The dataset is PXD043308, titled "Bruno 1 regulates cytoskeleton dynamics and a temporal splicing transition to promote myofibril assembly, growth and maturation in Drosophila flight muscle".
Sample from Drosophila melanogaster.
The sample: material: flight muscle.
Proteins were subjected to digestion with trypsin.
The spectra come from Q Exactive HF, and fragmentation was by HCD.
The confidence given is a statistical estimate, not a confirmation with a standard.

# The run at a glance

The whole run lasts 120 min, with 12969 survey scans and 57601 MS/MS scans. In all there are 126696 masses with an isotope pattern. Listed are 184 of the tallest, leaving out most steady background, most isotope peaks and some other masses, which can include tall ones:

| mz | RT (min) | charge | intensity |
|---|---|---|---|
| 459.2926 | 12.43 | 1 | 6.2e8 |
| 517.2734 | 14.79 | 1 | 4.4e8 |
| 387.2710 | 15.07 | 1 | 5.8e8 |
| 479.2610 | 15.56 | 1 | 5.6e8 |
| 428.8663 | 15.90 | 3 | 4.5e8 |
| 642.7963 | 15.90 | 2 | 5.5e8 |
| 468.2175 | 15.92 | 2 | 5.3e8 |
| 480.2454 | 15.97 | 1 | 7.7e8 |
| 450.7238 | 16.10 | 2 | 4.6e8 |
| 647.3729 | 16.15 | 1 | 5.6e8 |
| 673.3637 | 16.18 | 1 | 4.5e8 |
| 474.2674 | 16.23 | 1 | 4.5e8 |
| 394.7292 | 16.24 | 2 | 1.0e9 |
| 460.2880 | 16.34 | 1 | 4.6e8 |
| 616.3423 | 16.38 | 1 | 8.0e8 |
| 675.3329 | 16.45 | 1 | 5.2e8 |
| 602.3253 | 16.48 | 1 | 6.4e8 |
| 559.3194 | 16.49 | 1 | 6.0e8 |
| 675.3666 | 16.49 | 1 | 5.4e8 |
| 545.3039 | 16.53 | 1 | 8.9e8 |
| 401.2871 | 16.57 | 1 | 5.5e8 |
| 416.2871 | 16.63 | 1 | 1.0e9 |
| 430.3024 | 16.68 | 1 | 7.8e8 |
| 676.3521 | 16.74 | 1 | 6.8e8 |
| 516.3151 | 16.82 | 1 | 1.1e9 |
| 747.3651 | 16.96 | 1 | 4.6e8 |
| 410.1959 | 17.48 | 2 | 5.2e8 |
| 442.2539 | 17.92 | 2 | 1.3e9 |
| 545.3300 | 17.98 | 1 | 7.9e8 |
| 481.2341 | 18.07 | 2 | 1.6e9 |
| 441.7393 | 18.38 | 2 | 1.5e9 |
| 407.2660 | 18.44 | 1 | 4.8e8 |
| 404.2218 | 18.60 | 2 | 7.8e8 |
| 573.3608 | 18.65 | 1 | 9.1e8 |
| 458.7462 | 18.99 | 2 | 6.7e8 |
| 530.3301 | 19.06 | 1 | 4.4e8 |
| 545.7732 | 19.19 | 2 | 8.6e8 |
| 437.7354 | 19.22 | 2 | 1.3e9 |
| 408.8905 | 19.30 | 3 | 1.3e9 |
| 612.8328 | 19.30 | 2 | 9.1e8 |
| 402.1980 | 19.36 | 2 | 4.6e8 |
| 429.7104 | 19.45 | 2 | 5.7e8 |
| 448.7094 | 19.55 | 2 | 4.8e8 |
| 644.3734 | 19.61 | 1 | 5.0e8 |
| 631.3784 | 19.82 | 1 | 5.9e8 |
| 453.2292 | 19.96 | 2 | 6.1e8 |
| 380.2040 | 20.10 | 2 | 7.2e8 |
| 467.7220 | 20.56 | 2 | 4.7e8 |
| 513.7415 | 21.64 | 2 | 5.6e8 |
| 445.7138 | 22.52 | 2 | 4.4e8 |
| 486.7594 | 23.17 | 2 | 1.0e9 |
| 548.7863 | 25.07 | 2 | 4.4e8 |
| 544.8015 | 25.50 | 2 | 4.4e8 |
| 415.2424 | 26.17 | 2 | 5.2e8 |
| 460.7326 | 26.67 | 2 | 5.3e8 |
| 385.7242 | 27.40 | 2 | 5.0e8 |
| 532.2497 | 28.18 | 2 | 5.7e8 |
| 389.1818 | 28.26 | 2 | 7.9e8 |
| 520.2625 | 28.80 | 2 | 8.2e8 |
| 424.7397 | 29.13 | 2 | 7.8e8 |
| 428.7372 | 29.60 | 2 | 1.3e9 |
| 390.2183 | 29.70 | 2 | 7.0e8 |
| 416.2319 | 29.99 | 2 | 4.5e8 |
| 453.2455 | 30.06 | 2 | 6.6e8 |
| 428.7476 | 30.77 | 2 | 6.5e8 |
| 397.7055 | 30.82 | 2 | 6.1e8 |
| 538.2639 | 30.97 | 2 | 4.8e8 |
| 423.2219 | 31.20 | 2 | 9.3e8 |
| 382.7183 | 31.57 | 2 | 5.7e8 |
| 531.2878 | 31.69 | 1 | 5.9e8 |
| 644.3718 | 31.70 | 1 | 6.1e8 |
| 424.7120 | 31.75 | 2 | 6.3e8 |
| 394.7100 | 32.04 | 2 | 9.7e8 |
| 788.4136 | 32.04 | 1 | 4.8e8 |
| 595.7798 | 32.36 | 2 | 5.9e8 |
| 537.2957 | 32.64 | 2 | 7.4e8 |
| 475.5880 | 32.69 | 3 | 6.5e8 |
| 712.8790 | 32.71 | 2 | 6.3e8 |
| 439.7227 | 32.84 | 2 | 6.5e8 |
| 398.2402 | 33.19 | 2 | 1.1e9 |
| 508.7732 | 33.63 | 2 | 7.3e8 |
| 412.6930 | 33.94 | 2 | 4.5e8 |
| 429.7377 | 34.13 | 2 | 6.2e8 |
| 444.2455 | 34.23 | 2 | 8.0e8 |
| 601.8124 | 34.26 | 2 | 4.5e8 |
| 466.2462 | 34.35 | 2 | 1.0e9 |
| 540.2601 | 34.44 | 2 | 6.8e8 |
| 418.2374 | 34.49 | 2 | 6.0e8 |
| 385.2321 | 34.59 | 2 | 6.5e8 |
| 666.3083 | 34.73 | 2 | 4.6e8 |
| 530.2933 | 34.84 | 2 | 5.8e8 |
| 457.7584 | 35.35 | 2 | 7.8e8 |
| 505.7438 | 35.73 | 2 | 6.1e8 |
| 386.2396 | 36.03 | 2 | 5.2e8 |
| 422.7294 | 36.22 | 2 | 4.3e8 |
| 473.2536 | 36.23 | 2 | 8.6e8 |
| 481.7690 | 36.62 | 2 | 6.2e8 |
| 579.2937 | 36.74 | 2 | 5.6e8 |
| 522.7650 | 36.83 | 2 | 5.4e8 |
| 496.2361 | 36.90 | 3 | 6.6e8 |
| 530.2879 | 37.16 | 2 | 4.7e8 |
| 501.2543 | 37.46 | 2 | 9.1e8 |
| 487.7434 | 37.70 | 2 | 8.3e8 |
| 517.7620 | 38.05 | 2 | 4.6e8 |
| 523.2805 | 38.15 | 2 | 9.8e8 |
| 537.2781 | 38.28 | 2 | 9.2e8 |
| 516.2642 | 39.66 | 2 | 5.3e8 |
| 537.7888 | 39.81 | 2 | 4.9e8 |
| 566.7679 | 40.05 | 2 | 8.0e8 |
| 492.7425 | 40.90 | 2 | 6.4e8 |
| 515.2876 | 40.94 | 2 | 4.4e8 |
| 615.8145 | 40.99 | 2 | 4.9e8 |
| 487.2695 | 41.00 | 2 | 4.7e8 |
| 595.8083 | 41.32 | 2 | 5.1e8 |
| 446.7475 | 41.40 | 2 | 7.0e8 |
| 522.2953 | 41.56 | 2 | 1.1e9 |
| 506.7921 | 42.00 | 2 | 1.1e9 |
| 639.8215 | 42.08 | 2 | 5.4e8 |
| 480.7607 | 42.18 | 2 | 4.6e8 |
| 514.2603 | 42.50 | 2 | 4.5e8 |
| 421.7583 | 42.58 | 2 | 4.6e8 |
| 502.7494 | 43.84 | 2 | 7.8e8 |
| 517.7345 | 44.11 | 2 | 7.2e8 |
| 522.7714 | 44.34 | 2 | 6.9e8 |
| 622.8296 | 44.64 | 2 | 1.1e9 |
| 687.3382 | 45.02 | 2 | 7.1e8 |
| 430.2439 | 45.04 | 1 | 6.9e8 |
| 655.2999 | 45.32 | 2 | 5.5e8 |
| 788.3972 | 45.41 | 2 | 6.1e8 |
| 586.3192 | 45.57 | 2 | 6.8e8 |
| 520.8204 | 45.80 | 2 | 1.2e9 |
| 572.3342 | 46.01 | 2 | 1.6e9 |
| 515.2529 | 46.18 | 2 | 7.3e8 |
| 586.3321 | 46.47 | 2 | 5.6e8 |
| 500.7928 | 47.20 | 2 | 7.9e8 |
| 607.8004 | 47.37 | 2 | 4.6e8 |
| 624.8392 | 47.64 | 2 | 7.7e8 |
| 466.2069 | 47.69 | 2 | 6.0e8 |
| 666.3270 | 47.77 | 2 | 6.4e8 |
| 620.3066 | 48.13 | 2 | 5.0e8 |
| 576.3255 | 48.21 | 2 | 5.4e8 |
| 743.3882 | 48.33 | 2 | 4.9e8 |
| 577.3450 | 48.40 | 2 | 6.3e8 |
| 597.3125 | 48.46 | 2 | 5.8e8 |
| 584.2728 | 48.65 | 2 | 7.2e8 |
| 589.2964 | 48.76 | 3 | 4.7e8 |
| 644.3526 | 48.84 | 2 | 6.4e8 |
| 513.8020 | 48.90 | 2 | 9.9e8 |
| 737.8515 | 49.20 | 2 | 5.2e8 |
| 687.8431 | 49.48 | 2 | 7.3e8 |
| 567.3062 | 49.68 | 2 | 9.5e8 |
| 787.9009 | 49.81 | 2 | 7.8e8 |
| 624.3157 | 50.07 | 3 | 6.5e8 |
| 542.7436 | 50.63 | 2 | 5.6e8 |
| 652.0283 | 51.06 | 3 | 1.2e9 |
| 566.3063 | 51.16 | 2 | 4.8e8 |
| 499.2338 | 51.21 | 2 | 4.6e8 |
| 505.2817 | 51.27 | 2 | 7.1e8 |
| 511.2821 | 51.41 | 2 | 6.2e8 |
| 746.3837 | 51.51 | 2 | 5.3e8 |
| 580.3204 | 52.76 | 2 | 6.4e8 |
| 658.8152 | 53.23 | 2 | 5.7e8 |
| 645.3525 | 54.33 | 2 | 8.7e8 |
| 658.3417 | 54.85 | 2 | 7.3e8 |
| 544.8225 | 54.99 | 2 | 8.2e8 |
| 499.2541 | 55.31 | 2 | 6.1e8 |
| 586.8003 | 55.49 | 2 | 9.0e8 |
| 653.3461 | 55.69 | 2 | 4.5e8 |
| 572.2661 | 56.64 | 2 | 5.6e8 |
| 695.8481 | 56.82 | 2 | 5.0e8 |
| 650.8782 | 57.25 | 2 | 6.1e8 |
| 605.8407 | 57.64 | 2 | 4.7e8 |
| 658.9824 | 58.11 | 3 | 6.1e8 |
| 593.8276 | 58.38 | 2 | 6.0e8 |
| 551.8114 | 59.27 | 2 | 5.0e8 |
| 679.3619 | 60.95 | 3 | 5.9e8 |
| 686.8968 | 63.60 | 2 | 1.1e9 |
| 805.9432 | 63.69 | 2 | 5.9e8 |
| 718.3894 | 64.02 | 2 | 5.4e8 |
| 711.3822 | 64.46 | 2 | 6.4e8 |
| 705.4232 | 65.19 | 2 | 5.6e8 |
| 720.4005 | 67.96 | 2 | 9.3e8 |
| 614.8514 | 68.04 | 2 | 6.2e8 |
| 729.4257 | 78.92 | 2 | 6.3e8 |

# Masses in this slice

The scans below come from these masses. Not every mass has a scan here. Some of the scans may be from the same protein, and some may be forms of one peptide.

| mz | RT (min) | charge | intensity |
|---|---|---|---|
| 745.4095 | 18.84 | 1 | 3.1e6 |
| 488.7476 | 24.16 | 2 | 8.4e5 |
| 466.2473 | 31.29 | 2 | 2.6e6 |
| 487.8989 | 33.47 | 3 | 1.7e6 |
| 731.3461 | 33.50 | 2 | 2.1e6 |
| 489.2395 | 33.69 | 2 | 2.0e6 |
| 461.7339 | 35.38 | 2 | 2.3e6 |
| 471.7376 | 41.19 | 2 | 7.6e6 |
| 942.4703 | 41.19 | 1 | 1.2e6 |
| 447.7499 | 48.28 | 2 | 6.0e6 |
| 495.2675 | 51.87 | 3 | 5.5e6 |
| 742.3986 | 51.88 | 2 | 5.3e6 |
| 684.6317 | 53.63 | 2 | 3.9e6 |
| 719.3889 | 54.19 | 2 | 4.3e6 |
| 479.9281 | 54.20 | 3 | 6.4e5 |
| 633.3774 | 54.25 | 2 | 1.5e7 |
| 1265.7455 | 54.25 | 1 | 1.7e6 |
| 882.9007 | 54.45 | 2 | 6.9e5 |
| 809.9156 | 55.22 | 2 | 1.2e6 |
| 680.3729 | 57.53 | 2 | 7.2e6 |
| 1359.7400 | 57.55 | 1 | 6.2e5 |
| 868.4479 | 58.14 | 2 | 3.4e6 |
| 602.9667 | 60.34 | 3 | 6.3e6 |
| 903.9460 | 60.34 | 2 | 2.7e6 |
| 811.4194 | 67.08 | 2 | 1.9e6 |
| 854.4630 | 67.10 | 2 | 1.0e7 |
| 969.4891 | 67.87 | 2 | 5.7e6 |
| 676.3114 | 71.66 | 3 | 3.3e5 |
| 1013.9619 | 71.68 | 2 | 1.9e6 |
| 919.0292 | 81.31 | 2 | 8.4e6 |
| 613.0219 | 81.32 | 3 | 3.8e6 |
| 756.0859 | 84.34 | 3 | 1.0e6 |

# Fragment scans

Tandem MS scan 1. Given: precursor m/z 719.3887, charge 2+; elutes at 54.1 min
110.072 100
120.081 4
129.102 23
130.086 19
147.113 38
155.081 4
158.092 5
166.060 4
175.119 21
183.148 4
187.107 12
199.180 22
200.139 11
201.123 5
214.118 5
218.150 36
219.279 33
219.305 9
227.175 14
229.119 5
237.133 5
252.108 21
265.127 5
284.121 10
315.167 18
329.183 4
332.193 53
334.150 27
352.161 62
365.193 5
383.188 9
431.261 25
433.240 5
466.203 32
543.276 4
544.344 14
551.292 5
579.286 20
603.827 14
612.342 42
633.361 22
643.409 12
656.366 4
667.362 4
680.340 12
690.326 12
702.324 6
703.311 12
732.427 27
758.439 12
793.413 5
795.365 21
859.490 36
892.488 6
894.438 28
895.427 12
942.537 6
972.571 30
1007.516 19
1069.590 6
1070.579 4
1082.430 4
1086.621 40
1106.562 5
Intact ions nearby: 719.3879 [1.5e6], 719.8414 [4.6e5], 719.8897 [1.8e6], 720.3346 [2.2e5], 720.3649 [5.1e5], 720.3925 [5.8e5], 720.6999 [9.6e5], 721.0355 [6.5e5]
Peak identities: y1 +K (147.113) | y2 +A (218.150) | y3 +N (332.193) | y4 +V (431.261) | y5 +L (544.344) | y6 +V (643.409) | y7 +D (758.439) | y8 +T (859.490) | y9 +L (972.571) | y10 +N (1086.621) | y11++ +H (612.342) | b3 +DVH (352.161) | b4 +N (466.203) | b5 +L (579.286) | b6 +T (680.340) | b7 +D (795.365) | b8 +V (894.438) | b9 +L (1007.516) | y1-H2O (129.102) | y1-NH3 (130.086) | y2-H2O (200.139) | y2-NH3 (201.123) | y3-NH3 (315.167) | y10-NH3 (1069.590) | y11-NH3++ (603.827) | b3-H2O (334.150) | a2 (187.107) | a5 (551.292) | int. VN (214.118) | int. VH (237.133) | int. HN (252.108) | int. NLT (329.183) | int. HNL (365.193) | imm. H (110.072)
Call: DVHNLTDVLVNAK
Confidence: confident
From: Heme oxygenase (Ho, Q9VGJ9)

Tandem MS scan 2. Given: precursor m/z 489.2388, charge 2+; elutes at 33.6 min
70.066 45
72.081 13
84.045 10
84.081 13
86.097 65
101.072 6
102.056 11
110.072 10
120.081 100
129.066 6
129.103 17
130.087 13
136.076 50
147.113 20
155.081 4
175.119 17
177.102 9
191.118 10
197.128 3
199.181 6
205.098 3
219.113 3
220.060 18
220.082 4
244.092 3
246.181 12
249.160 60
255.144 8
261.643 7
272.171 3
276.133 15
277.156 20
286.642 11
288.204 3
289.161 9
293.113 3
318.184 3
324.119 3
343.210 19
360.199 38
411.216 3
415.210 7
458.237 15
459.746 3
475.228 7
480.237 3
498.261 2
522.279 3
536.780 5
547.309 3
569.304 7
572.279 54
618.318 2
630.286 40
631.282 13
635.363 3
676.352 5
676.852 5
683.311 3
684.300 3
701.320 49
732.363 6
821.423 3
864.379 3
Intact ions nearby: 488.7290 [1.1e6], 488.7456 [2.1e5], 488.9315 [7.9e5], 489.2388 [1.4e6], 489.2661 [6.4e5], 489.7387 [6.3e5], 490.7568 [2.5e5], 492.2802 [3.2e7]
Peak identities: y1 +R (175.119) | y3 +GG (289.161) | y4 +A (360.199) | y5 +D (475.228) | y6 +P (572.279) | y6++ (286.642) | y7 +E (701.320) | y8 +Y (864.379) | b2 +LY (277.156) | y7-H2O (683.311) | y7-NH3 (684.300) | a2 (249.160) | parent-H2O++ (480.237) | int. AG-CO (101.072) | int. AG (129.066) | int. DAG (244.092) | int. YE (293.113) | imm. P (70.066) | imm. E-H2O (84.045) | imm. L/I (86.097) | imm. E (102.056) | imm. Y (136.076)
Call: LYEPDAGGR
Confidence: confident
From: Proteasome subunit alpha type-3 (Prosalpha7, Q9V5C6)

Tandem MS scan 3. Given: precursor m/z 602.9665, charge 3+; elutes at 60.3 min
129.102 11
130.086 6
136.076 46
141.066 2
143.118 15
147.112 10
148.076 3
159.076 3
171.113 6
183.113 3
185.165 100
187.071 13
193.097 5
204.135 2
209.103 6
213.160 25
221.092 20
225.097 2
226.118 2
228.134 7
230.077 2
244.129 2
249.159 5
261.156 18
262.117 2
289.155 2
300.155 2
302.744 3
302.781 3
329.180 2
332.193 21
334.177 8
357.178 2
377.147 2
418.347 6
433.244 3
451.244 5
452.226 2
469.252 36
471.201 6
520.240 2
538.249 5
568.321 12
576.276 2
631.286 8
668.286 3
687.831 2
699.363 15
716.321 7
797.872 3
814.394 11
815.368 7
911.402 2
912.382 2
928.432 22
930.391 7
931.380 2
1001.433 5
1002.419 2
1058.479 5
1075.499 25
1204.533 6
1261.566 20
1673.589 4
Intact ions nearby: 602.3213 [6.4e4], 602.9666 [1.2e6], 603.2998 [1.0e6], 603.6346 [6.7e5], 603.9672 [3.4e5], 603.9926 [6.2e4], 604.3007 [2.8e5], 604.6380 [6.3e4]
Peak identities: y1 +K (147.112) | y2 +N (261.156) | y3 +A (332.193) | y4 +H (469.252) | y5 +V (568.321) | y6 +M (699.363) | y7 +D (814.394) | y8 +N (928.432) | y9 +F (1075.499) | y9++ (538.249) | y10 +E (1204.533) | y11 +G (1261.566) | y11++ (631.286) | y12++ +L (687.831) | y14++ +YG (797.872) | b2 +VI (213.160) | b4 +YG (433.244) | y1-H2O (129.102) | y1-NH3 (130.086) | y2-NH3 (244.129) | y4-H2O (451.244) | y4-NH3 (452.226) | y8-NH3 (911.402) | y9-NH3 (1058.479) | a2 (185.165) | int. GL-CO (143.118) | int. GE-CO (159.076) | int. GL (171.113) | int. GE (187.071) | int. YG-CO (193.097) | int. HA (209.103) | int. YG (221.092) | int. GLG (228.134) | int. ND (230.077) | int. FN (262.117) | int. LGE (300.155) | int. IYG (334.177) | int. GLGE (357.178) | int. FND (377.147) | imm. Y (136.076)
Call: VIYGLGEFNDMVHANK
Confidence: confident
From: Carnitine O-Acetyl-Transferase, isoform A (CRAT, Q9VI16)

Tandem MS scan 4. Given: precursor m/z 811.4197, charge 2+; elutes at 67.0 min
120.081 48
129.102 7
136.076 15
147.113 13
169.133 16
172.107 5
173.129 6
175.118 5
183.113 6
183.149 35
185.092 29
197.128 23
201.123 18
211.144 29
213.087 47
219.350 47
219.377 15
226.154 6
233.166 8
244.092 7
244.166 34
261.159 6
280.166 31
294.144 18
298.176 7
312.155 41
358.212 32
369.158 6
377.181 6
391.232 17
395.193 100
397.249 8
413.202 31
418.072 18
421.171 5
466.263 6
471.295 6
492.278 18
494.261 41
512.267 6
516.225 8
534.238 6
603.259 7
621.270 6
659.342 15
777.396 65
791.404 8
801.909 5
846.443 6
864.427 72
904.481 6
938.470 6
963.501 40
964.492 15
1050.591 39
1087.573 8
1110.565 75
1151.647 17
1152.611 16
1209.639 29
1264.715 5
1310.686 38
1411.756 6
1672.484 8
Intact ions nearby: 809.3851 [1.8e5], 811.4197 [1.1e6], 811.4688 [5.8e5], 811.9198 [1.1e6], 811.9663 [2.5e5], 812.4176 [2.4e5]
Peak identities: y1 +K (147.113) | y2 +P (244.166) | y3 +F (391.232) | y4 +T (492.278) | y7 +PGM (777.396) | y8 +S (864.427) | y9 +V (963.501) | y10 +F (1110.565) | y11 +V (1209.639) | y12 +T (1310.686) | b2 +DP (213.087) | b3 +V (312.155) | b4 +T (413.202) | b5 +V (512.267) | b6 +F (659.342) | y1-H2O (129.102) | y2-H2O (226.154) | b3-H2O (294.144) | b4-H2O (395.193) | b5-H2O (494.261) | a2 (185.092) | int. PV-CO (169.133) | int. VT-CO (173.129) | int. VT-H2O (183.113) | int. PV (197.128) | int. VT (201.123) | int. PVT-H2O (280.166) | int. PVT (298.176) | int. PGMTF (534.238) | imm. F (120.081)
Call: DPVTVFVSPGMTFPK
Confidence: confident
From: Carnitine O-Acetyl-Transferase, isoform A (CRAT, Q9VI16)

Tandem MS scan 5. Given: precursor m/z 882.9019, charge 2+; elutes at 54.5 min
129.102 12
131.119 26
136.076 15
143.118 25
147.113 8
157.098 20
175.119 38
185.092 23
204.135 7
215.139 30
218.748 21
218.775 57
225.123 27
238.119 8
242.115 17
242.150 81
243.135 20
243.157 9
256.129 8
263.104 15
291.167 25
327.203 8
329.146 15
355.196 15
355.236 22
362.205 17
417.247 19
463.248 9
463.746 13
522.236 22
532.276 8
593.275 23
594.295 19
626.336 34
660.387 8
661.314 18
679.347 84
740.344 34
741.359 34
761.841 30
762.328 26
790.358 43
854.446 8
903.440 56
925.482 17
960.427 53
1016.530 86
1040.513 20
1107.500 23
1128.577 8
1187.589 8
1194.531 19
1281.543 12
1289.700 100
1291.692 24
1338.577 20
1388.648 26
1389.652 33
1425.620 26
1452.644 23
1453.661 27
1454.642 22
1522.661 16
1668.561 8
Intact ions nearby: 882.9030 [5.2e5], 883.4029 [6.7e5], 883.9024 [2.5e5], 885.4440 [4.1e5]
Peak identities: y1 +K (147.113) | y2 +G (204.135) | y3 +S (291.167) | y4 +A (362.205) | y5 +C[+57.0215] (522.236) | y6 +A (593.275) | y7 +F (740.344) | y9 +GY (960.427) | y10 +F (1107.500) | y11 +S (1194.531) | y13 +GS (1338.577) | y14 +S (1425.620) | y15 +P (1522.661) | y15++ (761.841) | b2 +IE (243.135) | y1-H2O (129.102) | b2-H2O (225.123) | a2 (215.139) | int. PSG (242.115) | int. PSGS (329.146) | imm. Y (136.076)
Call: IEPSGSSFGYFAC[+57.0215]ASGK
Confidence: confident
From: Proteasome subunit alpha type-3 (Prosalpha7, Q9V5C6)

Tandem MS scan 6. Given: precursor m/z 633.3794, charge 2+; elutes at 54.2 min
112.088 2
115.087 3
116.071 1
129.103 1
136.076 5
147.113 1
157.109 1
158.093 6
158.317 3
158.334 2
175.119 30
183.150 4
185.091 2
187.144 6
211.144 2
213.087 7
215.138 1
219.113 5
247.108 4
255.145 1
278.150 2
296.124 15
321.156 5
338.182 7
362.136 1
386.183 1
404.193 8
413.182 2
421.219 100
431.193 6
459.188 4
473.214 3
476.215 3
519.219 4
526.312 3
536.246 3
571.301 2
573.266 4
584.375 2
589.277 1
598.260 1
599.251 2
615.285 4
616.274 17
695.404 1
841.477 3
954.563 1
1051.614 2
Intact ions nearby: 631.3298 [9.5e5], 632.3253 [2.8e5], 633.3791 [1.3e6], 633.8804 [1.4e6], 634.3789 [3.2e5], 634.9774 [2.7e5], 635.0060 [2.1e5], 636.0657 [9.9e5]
Peak identities: y1 +K (147.113) | y5 (584.375) | y7 +EQ (841.477) | y8 +L (954.563) | y9 +P (1051.614) | y9++ (526.312) | b2 +TI (215.138) | y1-H2O (129.103) | y6-NH3 (695.404) | a2 (187.144)
Call: TIPLEQPNLLK
Confidence: probable
From: Carnitine O-Acetyl-Transferase, isoform A (CRAT, Q9VI16)

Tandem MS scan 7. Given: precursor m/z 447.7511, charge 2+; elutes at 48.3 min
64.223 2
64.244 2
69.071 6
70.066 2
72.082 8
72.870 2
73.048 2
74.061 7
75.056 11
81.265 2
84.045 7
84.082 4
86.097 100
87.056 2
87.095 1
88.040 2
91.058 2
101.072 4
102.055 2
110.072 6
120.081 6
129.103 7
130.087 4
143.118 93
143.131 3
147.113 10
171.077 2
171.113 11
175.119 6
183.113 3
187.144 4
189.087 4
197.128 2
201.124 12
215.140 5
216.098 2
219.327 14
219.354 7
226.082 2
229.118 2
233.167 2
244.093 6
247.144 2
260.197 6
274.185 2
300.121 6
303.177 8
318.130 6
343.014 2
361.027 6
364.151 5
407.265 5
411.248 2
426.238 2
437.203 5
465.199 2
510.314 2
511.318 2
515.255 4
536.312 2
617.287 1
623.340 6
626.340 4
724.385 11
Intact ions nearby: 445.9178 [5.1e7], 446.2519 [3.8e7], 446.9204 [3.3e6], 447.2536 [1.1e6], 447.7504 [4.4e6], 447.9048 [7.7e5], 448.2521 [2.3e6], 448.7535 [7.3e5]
Peak identities: y1 +K (147.113) | y2 +L (260.197) | y3 +F (407.265) | y4 +E (536.312) | y5 +S (623.340) | y6 +T (724.385) | b2 +GI (171.113) | y1-H2O (129.103) | y1-NH3 (130.087) | b6-H2O (617.287) | a2 (143.118) | int. TS-H2O (171.077) | int. IT-CO (187.144) | int. TS (189.087) | int. IT-H2O (197.128) | int. IT (215.140) | int. TSE-H2O (300.121) | int. TSE (318.130) | int. SEF (364.151) | int. TSEF (465.199) | imm. T (74.061) | imm. E-H2O (84.045) | imm. K-NH3 (84.082) | imm. L/I (86.097) | imm. E (102.055) | imm. F (120.081)
Call: GITSEFLK
Confidence: confident
From: Carnitine O-Acetyl-Transferase, isoform A (CRAT, Q9VI16)

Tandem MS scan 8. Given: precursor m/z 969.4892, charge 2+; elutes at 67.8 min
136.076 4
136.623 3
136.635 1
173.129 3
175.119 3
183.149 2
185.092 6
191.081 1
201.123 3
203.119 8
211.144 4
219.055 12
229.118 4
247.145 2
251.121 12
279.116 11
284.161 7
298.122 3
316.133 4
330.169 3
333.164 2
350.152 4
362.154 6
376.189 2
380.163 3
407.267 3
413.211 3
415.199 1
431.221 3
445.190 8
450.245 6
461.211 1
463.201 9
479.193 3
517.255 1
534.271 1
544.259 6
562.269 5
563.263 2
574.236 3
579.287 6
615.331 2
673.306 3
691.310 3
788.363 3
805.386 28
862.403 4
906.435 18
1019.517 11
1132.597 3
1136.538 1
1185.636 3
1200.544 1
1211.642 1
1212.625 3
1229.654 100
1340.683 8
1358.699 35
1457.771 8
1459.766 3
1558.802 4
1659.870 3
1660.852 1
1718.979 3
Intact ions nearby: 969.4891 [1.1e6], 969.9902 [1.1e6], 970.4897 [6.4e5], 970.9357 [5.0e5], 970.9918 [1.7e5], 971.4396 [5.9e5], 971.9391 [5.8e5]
Peak identities: y1 +R (175.119) | y3 +FQ (450.245) | y4 +E (579.287) | y6 +PE (805.386) | y7 +T (906.435) | y8 +L (1019.517) | y9 +L (1132.597) | y10 +P (1229.654) | y10++ (615.331) | y11 +E (1358.699) | y12 +V (1457.771) | y13 +T (1558.802) | y14 +T (1659.870) | b2 +FM (279.116) | b3 +T (380.163) | y10-H2O (1211.642) | y11-H2O (1340.683) | b3-H2O (362.154) | b4-H2O (463.201) | b5-H2O (562.269) | b6-H2O (691.310) | b7-H2O (788.363) | b11-H2O (1212.625) | a2 (251.121) | int. TV-CO (173.129) | int. PL-CO (183.149) | int. TV (201.123) | int. PL (211.144) | int. VE (229.118) | int. TVE (330.169)
Call: FMTTVEPLLTPEEFQR
Confidence: confident
From: Carnitine O-Acetyl-Transferase, isoform A (CRAT, Q9VI16)

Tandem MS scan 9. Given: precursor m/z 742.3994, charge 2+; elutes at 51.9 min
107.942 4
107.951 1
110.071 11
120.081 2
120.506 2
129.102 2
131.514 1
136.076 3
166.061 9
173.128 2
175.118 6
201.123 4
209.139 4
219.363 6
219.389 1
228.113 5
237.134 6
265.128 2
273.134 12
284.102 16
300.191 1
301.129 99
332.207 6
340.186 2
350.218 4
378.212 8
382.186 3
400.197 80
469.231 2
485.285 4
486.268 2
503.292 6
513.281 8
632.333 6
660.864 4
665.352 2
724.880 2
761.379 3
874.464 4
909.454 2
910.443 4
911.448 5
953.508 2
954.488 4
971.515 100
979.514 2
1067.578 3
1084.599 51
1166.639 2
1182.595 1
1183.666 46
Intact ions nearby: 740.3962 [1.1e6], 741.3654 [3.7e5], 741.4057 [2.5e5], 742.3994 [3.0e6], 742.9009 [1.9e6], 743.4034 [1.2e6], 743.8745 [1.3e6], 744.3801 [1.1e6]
Peak identities: y1 +R (175.118) | y4 +TLN (503.292) | y5 +E (632.333) | y6 +E (761.379) | y7 +L (874.464) | y8 +P (971.515) | y9 +L (1084.599) | y10 +V (1183.666) | y11++ +H (660.864) | b2 +YH (301.129) | b3 +V (400.197) | b4 +L (513.281) | y4-H2O (485.285) | y8-H2O (953.508) | y8-NH3 (954.488) | y9-NH3 (1067.578) | y10-NH3 (1166.639) | b3-H2O (382.186) | a2 (273.134) | int. HV-CO (209.139) | int. HV (237.134) | int. PLE (340.186) | int. HVL (350.218) | int. PLEE (469.231) | imm. H (110.071) | imm. Y (136.076)
Call: YHVLPLEETLNR
Confidence: confident
From: Carnitine O-Acetyl-Transferase, isoform A (CRAT, Q9VI16)

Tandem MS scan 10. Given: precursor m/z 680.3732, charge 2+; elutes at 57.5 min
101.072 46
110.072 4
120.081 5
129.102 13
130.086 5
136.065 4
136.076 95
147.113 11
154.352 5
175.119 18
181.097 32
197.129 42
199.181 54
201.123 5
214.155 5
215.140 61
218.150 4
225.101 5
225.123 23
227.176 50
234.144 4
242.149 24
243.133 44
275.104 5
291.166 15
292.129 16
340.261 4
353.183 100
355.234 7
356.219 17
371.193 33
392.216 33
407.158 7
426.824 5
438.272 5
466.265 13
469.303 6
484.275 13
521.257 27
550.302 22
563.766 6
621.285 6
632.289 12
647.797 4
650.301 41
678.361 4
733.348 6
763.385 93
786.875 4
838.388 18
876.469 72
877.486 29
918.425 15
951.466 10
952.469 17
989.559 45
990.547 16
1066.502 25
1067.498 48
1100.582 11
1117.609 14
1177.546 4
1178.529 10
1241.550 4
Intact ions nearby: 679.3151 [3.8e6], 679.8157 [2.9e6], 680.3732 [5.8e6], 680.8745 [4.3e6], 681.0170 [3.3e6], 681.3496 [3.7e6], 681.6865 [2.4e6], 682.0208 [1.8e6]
Peak identities: y1 +K (147.113) | y2 +S (234.144) | y3 +G (291.166) | y4 +T (392.216) | y5 +E (521.257) | y6 +E (650.301) | y7 +L (763.385) | y8 +L (876.469) | y9 +L (989.559) | y10 +Q (1117.609) | b2 +EL (243.133) | b3 +Q (371.193) | b4 +L (484.275) | y1-H2O (129.102) | y1-NH3 (130.086) | y6-H2O (632.289) | y10-NH3 (1100.582) | y10-H2O++ (550.302) | b2-H2O (225.123) | b3-H2O (353.183) | b4-H2O (466.265) | a2 (215.140) | int. LL-CO (199.181) | int. LQ-CO (214.155) | int. LL (227.176) | int. LQ (242.149) | int. LLL (340.261) | int. LQL (355.234) | int. LLE (356.219) | int. LLLE (469.303) | imm. Q (101.072)
Call: ELQLLLEETGSK
Confidence: confident
From: Carnitine O-Acetyl-Transferase, isoform A (CRAT, Q9VI16)
Probably mixed in: YQDLC[+57.0215]NFLER/2 at m/z 679.31, with y1 (175.119) | b2 (292.129) | b3 (407.158) | y5 (678.361) | y6 (838.388) | y8 (1066.502)

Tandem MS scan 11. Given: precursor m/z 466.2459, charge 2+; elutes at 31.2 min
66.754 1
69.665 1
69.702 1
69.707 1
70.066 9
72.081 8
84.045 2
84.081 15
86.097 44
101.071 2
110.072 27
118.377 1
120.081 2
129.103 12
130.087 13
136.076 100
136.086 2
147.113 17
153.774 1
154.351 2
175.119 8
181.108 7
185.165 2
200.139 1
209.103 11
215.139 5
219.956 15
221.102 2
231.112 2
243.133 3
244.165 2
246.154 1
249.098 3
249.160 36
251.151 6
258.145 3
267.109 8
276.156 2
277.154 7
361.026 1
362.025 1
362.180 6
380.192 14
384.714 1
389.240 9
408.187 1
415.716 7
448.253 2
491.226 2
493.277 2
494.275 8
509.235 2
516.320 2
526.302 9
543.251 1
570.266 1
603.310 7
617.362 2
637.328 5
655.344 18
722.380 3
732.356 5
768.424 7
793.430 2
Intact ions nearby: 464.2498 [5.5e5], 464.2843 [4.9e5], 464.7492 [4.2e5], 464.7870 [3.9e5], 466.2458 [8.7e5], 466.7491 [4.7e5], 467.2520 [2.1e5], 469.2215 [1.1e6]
Peak identities: y1 +K (147.113) | y2 +E (276.156) | y3 +L (389.240) | y4 +H (526.302) | y5 +E (655.344) | y6 +L (768.424) | y6++ (384.714) | b2 +YL (277.154) | b4 +EH (543.251) | y1-H2O (129.103) | y1-NH3 (130.087) | y2-H2O (258.145) | y5-H2O (637.328) | a2 (249.160) | int. LE-CO (215.139) | int. LE (243.133) | int. EH-H2O (249.098) | int. HL (251.151) | int. EH (267.109) | int. LEH-H2O (362.180) | int. LEH (380.192) | int. LEHL (493.277) | int. EHLE (509.235) | imm. E-H2O (84.045) | imm. K-NH3 (84.081) | imm. L/I (86.097) | imm. H (110.072) | imm. Y (136.076)
Call: YLEHLEK
Confidence: confident
From: Heme oxygenase (Ho, Q9VGJ9)

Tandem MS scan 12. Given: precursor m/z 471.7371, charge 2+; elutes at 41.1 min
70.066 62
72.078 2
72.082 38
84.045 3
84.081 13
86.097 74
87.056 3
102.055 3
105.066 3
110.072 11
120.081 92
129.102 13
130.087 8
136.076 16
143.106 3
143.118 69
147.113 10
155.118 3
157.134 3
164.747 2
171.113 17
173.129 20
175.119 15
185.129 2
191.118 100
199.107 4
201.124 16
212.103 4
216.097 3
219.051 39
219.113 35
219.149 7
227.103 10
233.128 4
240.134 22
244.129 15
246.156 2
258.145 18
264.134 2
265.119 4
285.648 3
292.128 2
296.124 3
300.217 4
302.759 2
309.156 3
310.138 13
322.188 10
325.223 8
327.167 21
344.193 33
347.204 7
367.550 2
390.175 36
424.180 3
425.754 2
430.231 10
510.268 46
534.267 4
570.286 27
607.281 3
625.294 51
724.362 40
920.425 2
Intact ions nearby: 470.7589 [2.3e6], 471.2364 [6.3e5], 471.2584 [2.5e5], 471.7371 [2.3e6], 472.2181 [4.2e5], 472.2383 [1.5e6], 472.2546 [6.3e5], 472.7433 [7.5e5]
Peak identities: y1 +R (175.119) | y2 +A (246.156) | y3 +T (347.204) | y4 +Y (510.268) | y5 +D (625.294) | y6 +V (724.362) | b2 +AF (219.113) | y5-H2O (607.281) | a2 (191.118) | int. YT (265.119) | imm. V (72.082) | imm. F (120.081) | imm. Y (136.076)
Call: AFVDYTAR
Confidence: confident
From: Carnitine O-Acetyl-Transferase, isoform A (CRAT, Q9VI16)

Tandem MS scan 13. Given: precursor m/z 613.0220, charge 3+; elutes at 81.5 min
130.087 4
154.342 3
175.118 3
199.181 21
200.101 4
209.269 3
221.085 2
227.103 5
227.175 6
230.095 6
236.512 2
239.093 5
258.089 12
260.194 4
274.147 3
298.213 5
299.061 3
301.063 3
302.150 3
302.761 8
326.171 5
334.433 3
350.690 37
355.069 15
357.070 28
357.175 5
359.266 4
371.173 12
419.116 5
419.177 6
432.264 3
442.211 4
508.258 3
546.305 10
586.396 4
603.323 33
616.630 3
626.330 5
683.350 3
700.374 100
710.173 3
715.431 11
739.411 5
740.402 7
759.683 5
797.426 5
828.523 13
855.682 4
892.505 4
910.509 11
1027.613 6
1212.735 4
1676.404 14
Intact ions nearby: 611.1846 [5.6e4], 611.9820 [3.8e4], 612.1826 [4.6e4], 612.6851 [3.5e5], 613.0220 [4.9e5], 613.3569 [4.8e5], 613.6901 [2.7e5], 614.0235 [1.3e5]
Peak identities: y2 +LK (260.194) | y3 +V (359.266) | y5 +NI (586.396) | y6 +E (715.431) | y7 +L (828.523) | y9 +AQ (1027.613) | b2 +LI (227.175) | b3 +A (298.213) | b6 +APC[+57.0215] (626.330) | b7 +L (739.411) | y1-NH3 (130.087) | y15-NH3++ (797.426) | a2 (199.181)
Call: LIAAPC[+57.0215]LAAQLENIVLK
Confidence: probable
From: Carnitine O-Acetyl-Transferase, isoform A (CRAT, Q9VI16)

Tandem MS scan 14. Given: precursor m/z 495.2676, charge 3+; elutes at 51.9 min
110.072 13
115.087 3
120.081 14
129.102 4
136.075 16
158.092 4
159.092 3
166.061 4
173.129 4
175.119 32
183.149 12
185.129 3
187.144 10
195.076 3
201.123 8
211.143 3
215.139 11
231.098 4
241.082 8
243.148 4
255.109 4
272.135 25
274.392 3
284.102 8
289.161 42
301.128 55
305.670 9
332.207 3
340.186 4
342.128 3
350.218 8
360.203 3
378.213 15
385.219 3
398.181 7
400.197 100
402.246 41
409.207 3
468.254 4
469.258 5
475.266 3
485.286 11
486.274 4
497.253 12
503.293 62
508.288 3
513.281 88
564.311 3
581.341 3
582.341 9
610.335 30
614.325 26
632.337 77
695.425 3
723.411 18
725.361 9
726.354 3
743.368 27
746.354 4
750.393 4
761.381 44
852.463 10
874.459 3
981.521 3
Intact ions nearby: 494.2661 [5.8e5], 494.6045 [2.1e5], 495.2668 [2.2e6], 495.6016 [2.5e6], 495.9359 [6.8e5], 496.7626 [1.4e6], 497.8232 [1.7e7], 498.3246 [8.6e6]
The same neutral mass as scan 9, at another charge and at about the same time. The peaks in common include scan 9's b2, b3, b4, y1, y4, y5, y6 and y7.
Peak identities: y1 +R (175.119) | y2 +N (289.161) | y3 +L (402.246) | y4 +T (503.293) | y5 +E (632.337) | y6 +E (761.381) | y7 +L (874.459) | b2 +YH (301.128) | b3 +V (400.197) | b4 +L (513.281) | b5 +P (610.335) | b5++ (305.670) | b6 +L (723.411) | b7 +E (852.463) | y1-NH3 (158.092) | y2-NH3 (272.135) | y3-NH3 (385.219) | y4-H2O (485.286) | y4-H2O++ (243.148) | y5-H2O (614.325) | y6-H2O (743.368) | a5 (582.341) | a6 (695.425) | int. LP-CO (183.149) | int. TL-CO (187.144) | int. LP (211.143) | int. TL (215.139) | int. ET (231.098) | int. PLE (340.186) | int. HVL (350.218) | imm. H (110.072) | imm. Y (136.075)
Call: YHVLPLEETLNR
Confidence: confident
From: Carnitine O-Acetyl-Transferase, isoform A (CRAT, Q9VI16)

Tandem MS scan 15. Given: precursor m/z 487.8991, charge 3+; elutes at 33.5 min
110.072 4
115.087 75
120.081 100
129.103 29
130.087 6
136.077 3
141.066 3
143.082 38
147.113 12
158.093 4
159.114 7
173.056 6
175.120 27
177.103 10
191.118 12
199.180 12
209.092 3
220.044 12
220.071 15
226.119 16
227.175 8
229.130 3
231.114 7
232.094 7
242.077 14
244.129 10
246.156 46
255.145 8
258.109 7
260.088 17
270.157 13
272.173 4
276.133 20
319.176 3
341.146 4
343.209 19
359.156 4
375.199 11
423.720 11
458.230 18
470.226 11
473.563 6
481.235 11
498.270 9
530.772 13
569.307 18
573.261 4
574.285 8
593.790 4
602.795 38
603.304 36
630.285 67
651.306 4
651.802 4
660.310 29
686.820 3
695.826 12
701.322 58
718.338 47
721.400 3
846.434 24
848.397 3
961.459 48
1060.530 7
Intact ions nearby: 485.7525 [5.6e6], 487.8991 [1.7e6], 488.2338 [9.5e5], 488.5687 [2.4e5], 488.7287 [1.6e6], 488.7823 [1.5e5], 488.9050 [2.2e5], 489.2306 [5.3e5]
Peak identities: y1 +R (175.120) | y2 +A (246.156) | y3 +E (375.199) | y6 +DDL (718.338) | y7 +K (846.434) | y7++ (423.720) | y8 +D (961.459) | y8++ (481.235) | y9 +V (1060.530) | y9++ (530.772) | y10++ +S (574.285) | y11++ +G (602.795) | y12++ +D (660.310) | y13++ +A (695.826) | b2 +AA (143.082) | b3 +D (258.109) | y1-NH3 (158.093) | y2-NH3 (229.130) | y11-H2O++ (593.790) | y12-H2O++ (651.306) | y12-NH3++ (651.802) | y13-H2O++ (686.820) | a2 (115.087) | int. DG (173.056) | int. DGS-H2O (242.077) | int. DK (244.129) | int. DGS (260.088) | int. DKD (359.156)
Call: AADGSVDKDDLEAR
Confidence: confident
From: Heme oxygenase (Ho, Q9VGJ9)

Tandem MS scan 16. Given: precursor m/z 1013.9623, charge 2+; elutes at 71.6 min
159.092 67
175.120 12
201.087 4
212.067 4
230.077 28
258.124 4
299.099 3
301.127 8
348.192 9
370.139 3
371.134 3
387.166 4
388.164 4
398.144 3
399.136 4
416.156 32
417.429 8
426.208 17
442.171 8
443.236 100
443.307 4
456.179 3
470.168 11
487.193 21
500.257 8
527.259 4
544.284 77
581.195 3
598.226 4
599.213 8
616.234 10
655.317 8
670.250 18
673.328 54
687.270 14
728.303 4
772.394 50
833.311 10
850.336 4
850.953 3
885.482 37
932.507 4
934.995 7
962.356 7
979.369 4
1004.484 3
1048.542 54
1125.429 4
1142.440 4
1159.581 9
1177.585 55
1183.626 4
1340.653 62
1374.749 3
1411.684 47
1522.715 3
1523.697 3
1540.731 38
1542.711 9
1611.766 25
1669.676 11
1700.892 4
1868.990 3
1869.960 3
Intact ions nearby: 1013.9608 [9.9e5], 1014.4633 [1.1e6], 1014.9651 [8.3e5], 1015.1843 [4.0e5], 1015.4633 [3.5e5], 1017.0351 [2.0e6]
Peak identities: y1 +R (175.120) | y4 +PGN (443.236) | y5 +T (544.284) | y6 +E (673.328) | y7 +V (772.394) | y8 +L (885.482) | y9 +Y (1048.542) | y10 +E (1177.585) | y11 +Y (1340.653) | y12 +A (1411.684) | y13 +E (1540.731) | y14 +A (1611.766) | b2 +DN (230.077) | b3 +W (416.156) | b4 +A (487.193) | b5 +E (616.234) | b6 +A (687.270) | b7 +Y (850.336) | b9 +EY (1142.440) | y4-NH3 (426.208) | y5-NH3 (527.259) | y6-H2O (655.317) | y10-H2O (1159.581) | y13-H2O (1522.715) | y13-NH3 (1523.697) | b2-H2O (212.067) | b3-H2O (398.144) | b4-NH3 (470.168) | b5-H2O (598.226) | b5-NH3 (599.213) | b6-NH3 (670.250) | b7-NH3 (833.311) | b8-NH3 (962.356) | a3 (388.164) | int. AE (201.087) | int. WA (258.124) | int. NW (301.127) | int. WAE (387.166) | int. YEY (456.179) | imm. W (159.092)
Call: DNWAEAYEYLVETPGNR
Confidence: confident
From: Carnitine O-Acetyl-Transferase, isoform A (CRAT, Q9VI16)

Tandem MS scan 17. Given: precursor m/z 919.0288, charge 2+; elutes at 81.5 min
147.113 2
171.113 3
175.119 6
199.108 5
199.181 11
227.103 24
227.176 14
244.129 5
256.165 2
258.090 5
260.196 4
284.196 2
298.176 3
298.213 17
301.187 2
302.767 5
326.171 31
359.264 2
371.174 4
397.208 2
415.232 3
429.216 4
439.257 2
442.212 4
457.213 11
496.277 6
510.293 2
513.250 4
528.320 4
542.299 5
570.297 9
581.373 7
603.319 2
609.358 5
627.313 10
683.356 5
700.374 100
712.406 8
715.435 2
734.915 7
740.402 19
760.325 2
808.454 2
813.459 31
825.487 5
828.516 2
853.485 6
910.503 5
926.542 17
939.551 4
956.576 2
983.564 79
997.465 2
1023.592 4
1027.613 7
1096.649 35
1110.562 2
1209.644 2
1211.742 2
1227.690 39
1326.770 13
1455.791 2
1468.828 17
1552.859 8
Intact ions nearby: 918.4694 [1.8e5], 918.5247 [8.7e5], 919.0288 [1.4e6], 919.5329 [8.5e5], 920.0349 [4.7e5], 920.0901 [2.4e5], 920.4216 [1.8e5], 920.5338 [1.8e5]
Same neutral mass as scan 13, in a different charge state and at about the same time. The peaks in common include that scan's b2, b3, y2, y3, y6, y7 and y9.
Peak identities: y1 +K (147.113) | y2 +L (260.196) | y3 +V (359.264) | y6 +ENI (715.435) | y7 +L (828.516) | y8 +Q (956.576) | y9 +A (1027.613) | y11 +LA (1211.742) | y13 +PC[+57.0215] (1468.828) | y13++ (734.915) | b2 +LI (227.176) | b3 +A (298.213) | y8-NH3 (939.551) | y16-H2O++ (853.485) | a2 (199.181)
Call: LIAAPC[+57.0215]LAAQLENIVLK
Confidence: probable
From: Carnitine O-Acetyl-Transferase, isoform A (CRAT, Q9VI16)
Probably mixed in: LGLPEVMLGLLPGGGGTVR/2 at m/z 918.53, with b2 (171.113) | y1 (175.119) | b3 (284.196) | b5 (510.293) | y7 (603.319) | b6 (609.358) | y8 (700.374) | b7 (740.402) | y9 (813.459) | b9 (910.503) | y10 (926.542) | y11 (983.564) | b10 (1023.592) | y12 (1096.649) | y13 (1227.690) | y15 (1455.791) | y16 (1552.859)

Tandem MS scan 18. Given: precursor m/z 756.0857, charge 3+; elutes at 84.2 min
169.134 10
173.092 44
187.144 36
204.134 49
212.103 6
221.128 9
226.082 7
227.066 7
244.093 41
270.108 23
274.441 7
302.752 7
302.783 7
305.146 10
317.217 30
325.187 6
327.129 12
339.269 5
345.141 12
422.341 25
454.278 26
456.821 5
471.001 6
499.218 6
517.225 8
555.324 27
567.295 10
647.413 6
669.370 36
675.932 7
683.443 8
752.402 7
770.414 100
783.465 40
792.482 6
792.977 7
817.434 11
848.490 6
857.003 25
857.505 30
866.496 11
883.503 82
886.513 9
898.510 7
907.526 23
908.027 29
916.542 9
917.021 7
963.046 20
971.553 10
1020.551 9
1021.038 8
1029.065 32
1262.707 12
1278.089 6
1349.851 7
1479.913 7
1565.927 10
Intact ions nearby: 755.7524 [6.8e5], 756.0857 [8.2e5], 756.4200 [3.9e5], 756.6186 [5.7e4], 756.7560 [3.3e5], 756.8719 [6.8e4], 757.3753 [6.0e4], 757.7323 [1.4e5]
Peak identities: no ion series assigned
Call: not identified

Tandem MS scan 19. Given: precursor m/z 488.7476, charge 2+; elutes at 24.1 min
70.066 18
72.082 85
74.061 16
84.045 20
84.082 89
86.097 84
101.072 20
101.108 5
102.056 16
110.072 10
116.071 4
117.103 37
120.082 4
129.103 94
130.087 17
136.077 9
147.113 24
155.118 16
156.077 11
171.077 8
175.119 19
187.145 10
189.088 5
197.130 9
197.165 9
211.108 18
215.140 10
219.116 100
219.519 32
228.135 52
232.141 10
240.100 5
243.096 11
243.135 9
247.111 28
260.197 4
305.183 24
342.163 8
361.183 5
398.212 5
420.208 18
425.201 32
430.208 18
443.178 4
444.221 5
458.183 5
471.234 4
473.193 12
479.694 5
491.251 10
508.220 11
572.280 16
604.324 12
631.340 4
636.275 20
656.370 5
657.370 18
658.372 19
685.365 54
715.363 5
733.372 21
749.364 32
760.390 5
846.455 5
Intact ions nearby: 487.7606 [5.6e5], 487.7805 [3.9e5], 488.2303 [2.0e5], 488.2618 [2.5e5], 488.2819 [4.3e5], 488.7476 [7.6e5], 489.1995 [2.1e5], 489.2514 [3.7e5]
Peak identities: y1 +R (175.119) | y2 +G (232.141) | y3 +E (361.183) | y4 +M[+15.9949] (508.220) | y5 +Q (636.275) | y6 +I (749.364) | b2 +VQ (228.135) | y4-CH4SO (444.221) | y5-CH4SO (572.280) | y6-CH4SO (685.365) | y7-H2O++ (430.208) | b2-NH3 (211.108) | imm. V (72.082) | imm. E-H2O (84.045) | imm. L/I (86.097) | imm. Q (101.072) | imm. E (102.056)
Call: VQIQM[+15.9949]EGR
Confidence: confident
From: RH64870p (Ucp4A, Q9VX14)

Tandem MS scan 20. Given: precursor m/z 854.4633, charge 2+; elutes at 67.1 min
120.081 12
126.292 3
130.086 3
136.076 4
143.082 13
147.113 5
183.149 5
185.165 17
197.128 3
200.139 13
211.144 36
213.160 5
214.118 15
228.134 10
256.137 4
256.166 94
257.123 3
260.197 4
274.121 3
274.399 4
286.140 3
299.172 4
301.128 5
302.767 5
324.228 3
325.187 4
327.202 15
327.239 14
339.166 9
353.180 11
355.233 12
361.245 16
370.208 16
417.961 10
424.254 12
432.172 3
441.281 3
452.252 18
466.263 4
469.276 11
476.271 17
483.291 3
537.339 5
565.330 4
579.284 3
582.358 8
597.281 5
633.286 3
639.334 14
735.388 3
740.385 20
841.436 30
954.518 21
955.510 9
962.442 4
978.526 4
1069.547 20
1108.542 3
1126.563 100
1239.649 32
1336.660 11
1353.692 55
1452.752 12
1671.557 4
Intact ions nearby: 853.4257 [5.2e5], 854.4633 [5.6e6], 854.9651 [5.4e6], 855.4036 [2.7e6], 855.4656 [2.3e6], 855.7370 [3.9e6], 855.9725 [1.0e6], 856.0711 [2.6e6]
Peak identities: y1 +K (147.113) | y2 +I (260.197) | y3 +T (361.245) | y4 +D (476.271) | y5 +Y (639.334) | y6 +T (740.385) | y7 +T (841.436) | y8 +L (954.518) | y9 +D (1069.547) | y10 +G (1126.563) | y11 +L (1239.649) | y12 +N (1353.692) | y13 +V (1452.752) | b2 +AA (143.082) | b3 +L (256.166) | b4 +V (355.233) | b5 +N (469.276) | b6 +L (582.358) | y1-NH3 (130.086) | y10-H2O (1108.542) | y12-NH3 (1336.660) | b5-NH3 (452.252) | b6-NH3 (565.330) | a4 (327.239) | a5 (441.281) | int. LV-CO (185.165) | int. NL-CO (200.139) | int. LV (213.160) | int. VN (214.118) | int. NL (228.134) | int. LGD (286.140) | int. LVN (327.202) | imm. Y (136.076)
Call: AALVNLGDLTTYDTIK
Confidence: confident
From: RH64870p (Ucp4A, Q9VX14)

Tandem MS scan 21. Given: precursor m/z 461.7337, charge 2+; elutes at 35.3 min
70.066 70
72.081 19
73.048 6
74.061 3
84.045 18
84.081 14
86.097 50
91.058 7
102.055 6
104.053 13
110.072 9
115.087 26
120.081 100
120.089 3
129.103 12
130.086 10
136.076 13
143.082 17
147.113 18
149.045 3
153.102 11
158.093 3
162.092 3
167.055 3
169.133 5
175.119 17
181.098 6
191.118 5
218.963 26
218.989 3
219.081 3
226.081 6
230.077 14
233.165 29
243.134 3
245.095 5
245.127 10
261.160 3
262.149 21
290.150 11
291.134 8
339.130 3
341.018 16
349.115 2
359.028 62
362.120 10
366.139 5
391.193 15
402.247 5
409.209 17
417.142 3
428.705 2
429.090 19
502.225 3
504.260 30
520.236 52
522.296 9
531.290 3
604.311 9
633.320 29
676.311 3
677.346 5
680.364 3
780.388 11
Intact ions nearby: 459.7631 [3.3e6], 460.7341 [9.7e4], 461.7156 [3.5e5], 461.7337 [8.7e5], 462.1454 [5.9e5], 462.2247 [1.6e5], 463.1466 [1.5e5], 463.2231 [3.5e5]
Peak identities: y1 +R (175.119) | y2 +S (262.149) | y3 +E (391.193) | y4 +E (520.236) | y5 +I (633.320) | y6 +F (780.388) | b2 +AA (143.082) | b3 +F (290.150) | y1-NH3 (158.093) | y2-NH3 (245.127) | y4-H2O (502.225) | a2 (115.087) | imm. E-H2O (84.045) | imm. L/I (86.097) | imm. E (102.055) | imm. F (120.081)
Call: AAFIEESR
Confidence: confident
From: Heme oxygenase (Ho, Q9VGJ9)

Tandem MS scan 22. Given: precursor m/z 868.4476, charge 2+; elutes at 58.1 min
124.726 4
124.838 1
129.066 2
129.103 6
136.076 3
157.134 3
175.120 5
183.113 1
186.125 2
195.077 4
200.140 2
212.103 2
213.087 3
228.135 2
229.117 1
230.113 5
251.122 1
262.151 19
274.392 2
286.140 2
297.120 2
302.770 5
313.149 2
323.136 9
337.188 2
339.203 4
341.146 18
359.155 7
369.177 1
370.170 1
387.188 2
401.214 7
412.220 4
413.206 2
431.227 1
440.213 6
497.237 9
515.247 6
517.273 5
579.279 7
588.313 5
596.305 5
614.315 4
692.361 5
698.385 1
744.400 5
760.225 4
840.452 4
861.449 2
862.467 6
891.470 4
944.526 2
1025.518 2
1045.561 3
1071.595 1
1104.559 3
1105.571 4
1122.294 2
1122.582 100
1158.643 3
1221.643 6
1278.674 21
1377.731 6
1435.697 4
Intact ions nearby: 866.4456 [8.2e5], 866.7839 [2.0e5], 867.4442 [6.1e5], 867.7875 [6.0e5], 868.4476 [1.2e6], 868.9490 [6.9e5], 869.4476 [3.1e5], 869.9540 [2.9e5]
Peak identities: y1 +R (175.120) | y2 +S (262.151) | y5 +TTD (579.279) | y6 +L (692.361) | y8 +GI (862.467) | y9 +Y (1025.518) | y10 +P (1122.582) | y11 +V (1221.643) | y12 +G (1278.674) | y13 +V (1377.731) | b3 +ETQ (359.155) | b5 +VG (515.247) | b6 +V (614.315) | y10-H2O (1104.559) | y10-NH3 (1105.571) | y14-H2O++ (744.400) | b2-H2O (213.087) | b3-H2O (341.146) | b4-H2O (440.213) | b5-H2O (497.237) | b6-H2O (596.305) | int. QV-CO (200.140) | int. TQ-H2O (212.103) | int. QV (228.135) | int. TQ (230.113) | int. PYGI (431.227) | imm. Y (136.076)
Call: ETQVGVPYGILTTDSR
Confidence: confident
From: Carnitine O-Acetyl-Transferase, isoform A (CRAT, Q9VI16)

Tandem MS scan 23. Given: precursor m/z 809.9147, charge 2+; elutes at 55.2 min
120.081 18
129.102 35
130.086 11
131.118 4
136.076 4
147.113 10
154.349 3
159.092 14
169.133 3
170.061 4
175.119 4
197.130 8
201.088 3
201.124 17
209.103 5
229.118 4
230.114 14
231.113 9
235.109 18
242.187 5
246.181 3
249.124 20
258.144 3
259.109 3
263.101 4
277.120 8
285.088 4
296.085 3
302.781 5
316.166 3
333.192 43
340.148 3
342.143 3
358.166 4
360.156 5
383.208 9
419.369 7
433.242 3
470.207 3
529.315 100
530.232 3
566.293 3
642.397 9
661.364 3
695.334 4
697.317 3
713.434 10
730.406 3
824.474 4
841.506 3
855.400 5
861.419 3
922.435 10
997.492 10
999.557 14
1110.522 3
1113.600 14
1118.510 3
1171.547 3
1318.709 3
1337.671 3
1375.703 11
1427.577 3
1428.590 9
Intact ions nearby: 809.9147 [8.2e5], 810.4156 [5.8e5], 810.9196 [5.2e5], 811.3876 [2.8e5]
Peak identities: y1 +K (147.113) | y2 +W (333.192) | y4 +PV (529.315) | y5 +L (642.397) | y6 +A (713.434) | y7 +Q (841.506) | y9 +GT (999.557) | y10 +N (1113.600) | b2 +EF (277.120) | y1-H2O (129.102) | y1-NH3 (130.086) | y2-NH3 (316.166) | y7-NH3 (824.474) | b2-H2O (259.109) | b3-H2O (360.156) | a2 (249.124) | int. PV-CO (169.133) | int. PV (197.130) | int. TQ (230.114) | int. PVW (383.208) | imm. F (120.081) | imm. W (159.092)
Call: EFTQNGTQALPVWK
Confidence: confident
From: RH64870p (Ucp4A, Q9VX14)

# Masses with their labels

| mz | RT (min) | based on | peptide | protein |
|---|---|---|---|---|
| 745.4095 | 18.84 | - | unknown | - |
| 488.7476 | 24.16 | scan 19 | VQIQM[+15.9949]EGR | Ucp4A |
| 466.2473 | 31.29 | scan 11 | YLEHLEK | Heme oxygenase (Q9VGJ9) |
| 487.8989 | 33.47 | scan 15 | AADGSVDKDDLEAR | Heme oxygenase (Q9VGJ9) |
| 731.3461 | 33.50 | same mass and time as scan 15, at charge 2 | AADGSVDKDDLEAR | Heme oxygenase (Q9VGJ9) |
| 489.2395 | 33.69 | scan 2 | LYEPDAGGR | Prosalpha7 |
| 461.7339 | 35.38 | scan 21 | AAFIEESR | Heme oxygenase (Q9VGJ9) |
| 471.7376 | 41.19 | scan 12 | AFVDYTAR | CRAT |
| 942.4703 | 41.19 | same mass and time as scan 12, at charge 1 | AFVDYTAR | CRAT |
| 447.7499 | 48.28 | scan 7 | GITSEFLK | CRAT |
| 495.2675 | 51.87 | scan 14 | YHVLPLEETLNR | CRAT |
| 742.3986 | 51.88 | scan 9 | YHVLPLEETLNR | CRAT |
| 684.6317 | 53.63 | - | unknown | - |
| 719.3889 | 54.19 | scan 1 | DVHNLTDVLVNAK | Heme oxygenase (Q9VGJ9) |
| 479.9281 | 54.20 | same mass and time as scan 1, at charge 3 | DVHNLTDVLVNAK | Heme oxygenase (Q9VGJ9) |
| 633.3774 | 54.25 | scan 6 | TIPLEQPNLLK | CRAT |
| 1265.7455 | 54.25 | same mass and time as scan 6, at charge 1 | TIPLEQPNLLK | CRAT |
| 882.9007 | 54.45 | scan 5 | IEPSGSSFGYFAC[+57.0215]ASGK | Prosalpha7 |
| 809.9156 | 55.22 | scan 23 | EFTQNGTQALPVWK | Ucp4A |
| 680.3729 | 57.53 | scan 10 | ELQLLLEETGSK | CRAT |
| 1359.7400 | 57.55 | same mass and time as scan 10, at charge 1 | ELQLLLEETGSK | CRAT |
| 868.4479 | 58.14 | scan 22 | ETQVGVPYGILTTDSR | CRAT |
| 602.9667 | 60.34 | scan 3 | VIYGLGEFNDMVHANK | CRAT |
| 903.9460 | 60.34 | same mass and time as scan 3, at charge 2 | VIYGLGEFNDMVHANK | CRAT |
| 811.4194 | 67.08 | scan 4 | DPVTVFVSPGMTFPK | CRAT |
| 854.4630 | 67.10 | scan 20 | AALVNLGDLTTYDTIK | Ucp4A |
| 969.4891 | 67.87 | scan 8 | FMTTVEPLLTPEEFQR | CRAT |
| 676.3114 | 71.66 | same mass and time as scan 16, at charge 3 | DNWAEAYEYLVETPGNR | CRAT |
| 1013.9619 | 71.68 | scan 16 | DNWAEAYEYLVETPGNR | CRAT |
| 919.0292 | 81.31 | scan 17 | LIAAPC[+57.0215]LAAQLENIVLK | CRAT |
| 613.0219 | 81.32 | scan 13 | LIAAPC[+57.0215]LAAQLENIVLK | CRAT |
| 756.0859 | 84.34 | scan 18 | unknown | - |

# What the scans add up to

- Scans 1, 11, 15 and 21: 4 peptides of Heme oxygenase (Ho, Q9VGJ9). These scans cover residues 37-49, 118-124, 187-200 and 246-253 of its 296 residues.
- Scans 2 and 5: 2 peptides of Proteasome subunit alpha type-3 (Prosalpha7, Q9V5C6). These scans cover residues 58-66 and 152-168 of its 253 residues.
- Scans 3, 4, 6, 7, 8, 9, 10, 12, 13, 14, 16, 17 and 22: 11 peptides of Carnitine O-Acetyl-Transferase, isoform A (CRAT, Q9VI16). These scans cover residues 66-104, 107-114, 119-130, 149-163, 171-194 and 256-305 of its 662 residues.
- Scans 19, 20 and 23: 3 peptides of RH64870p (Ucp4A, Q9VX14). These scans cover residues 133-146, 170-177 and 217-232 of its 340 residues.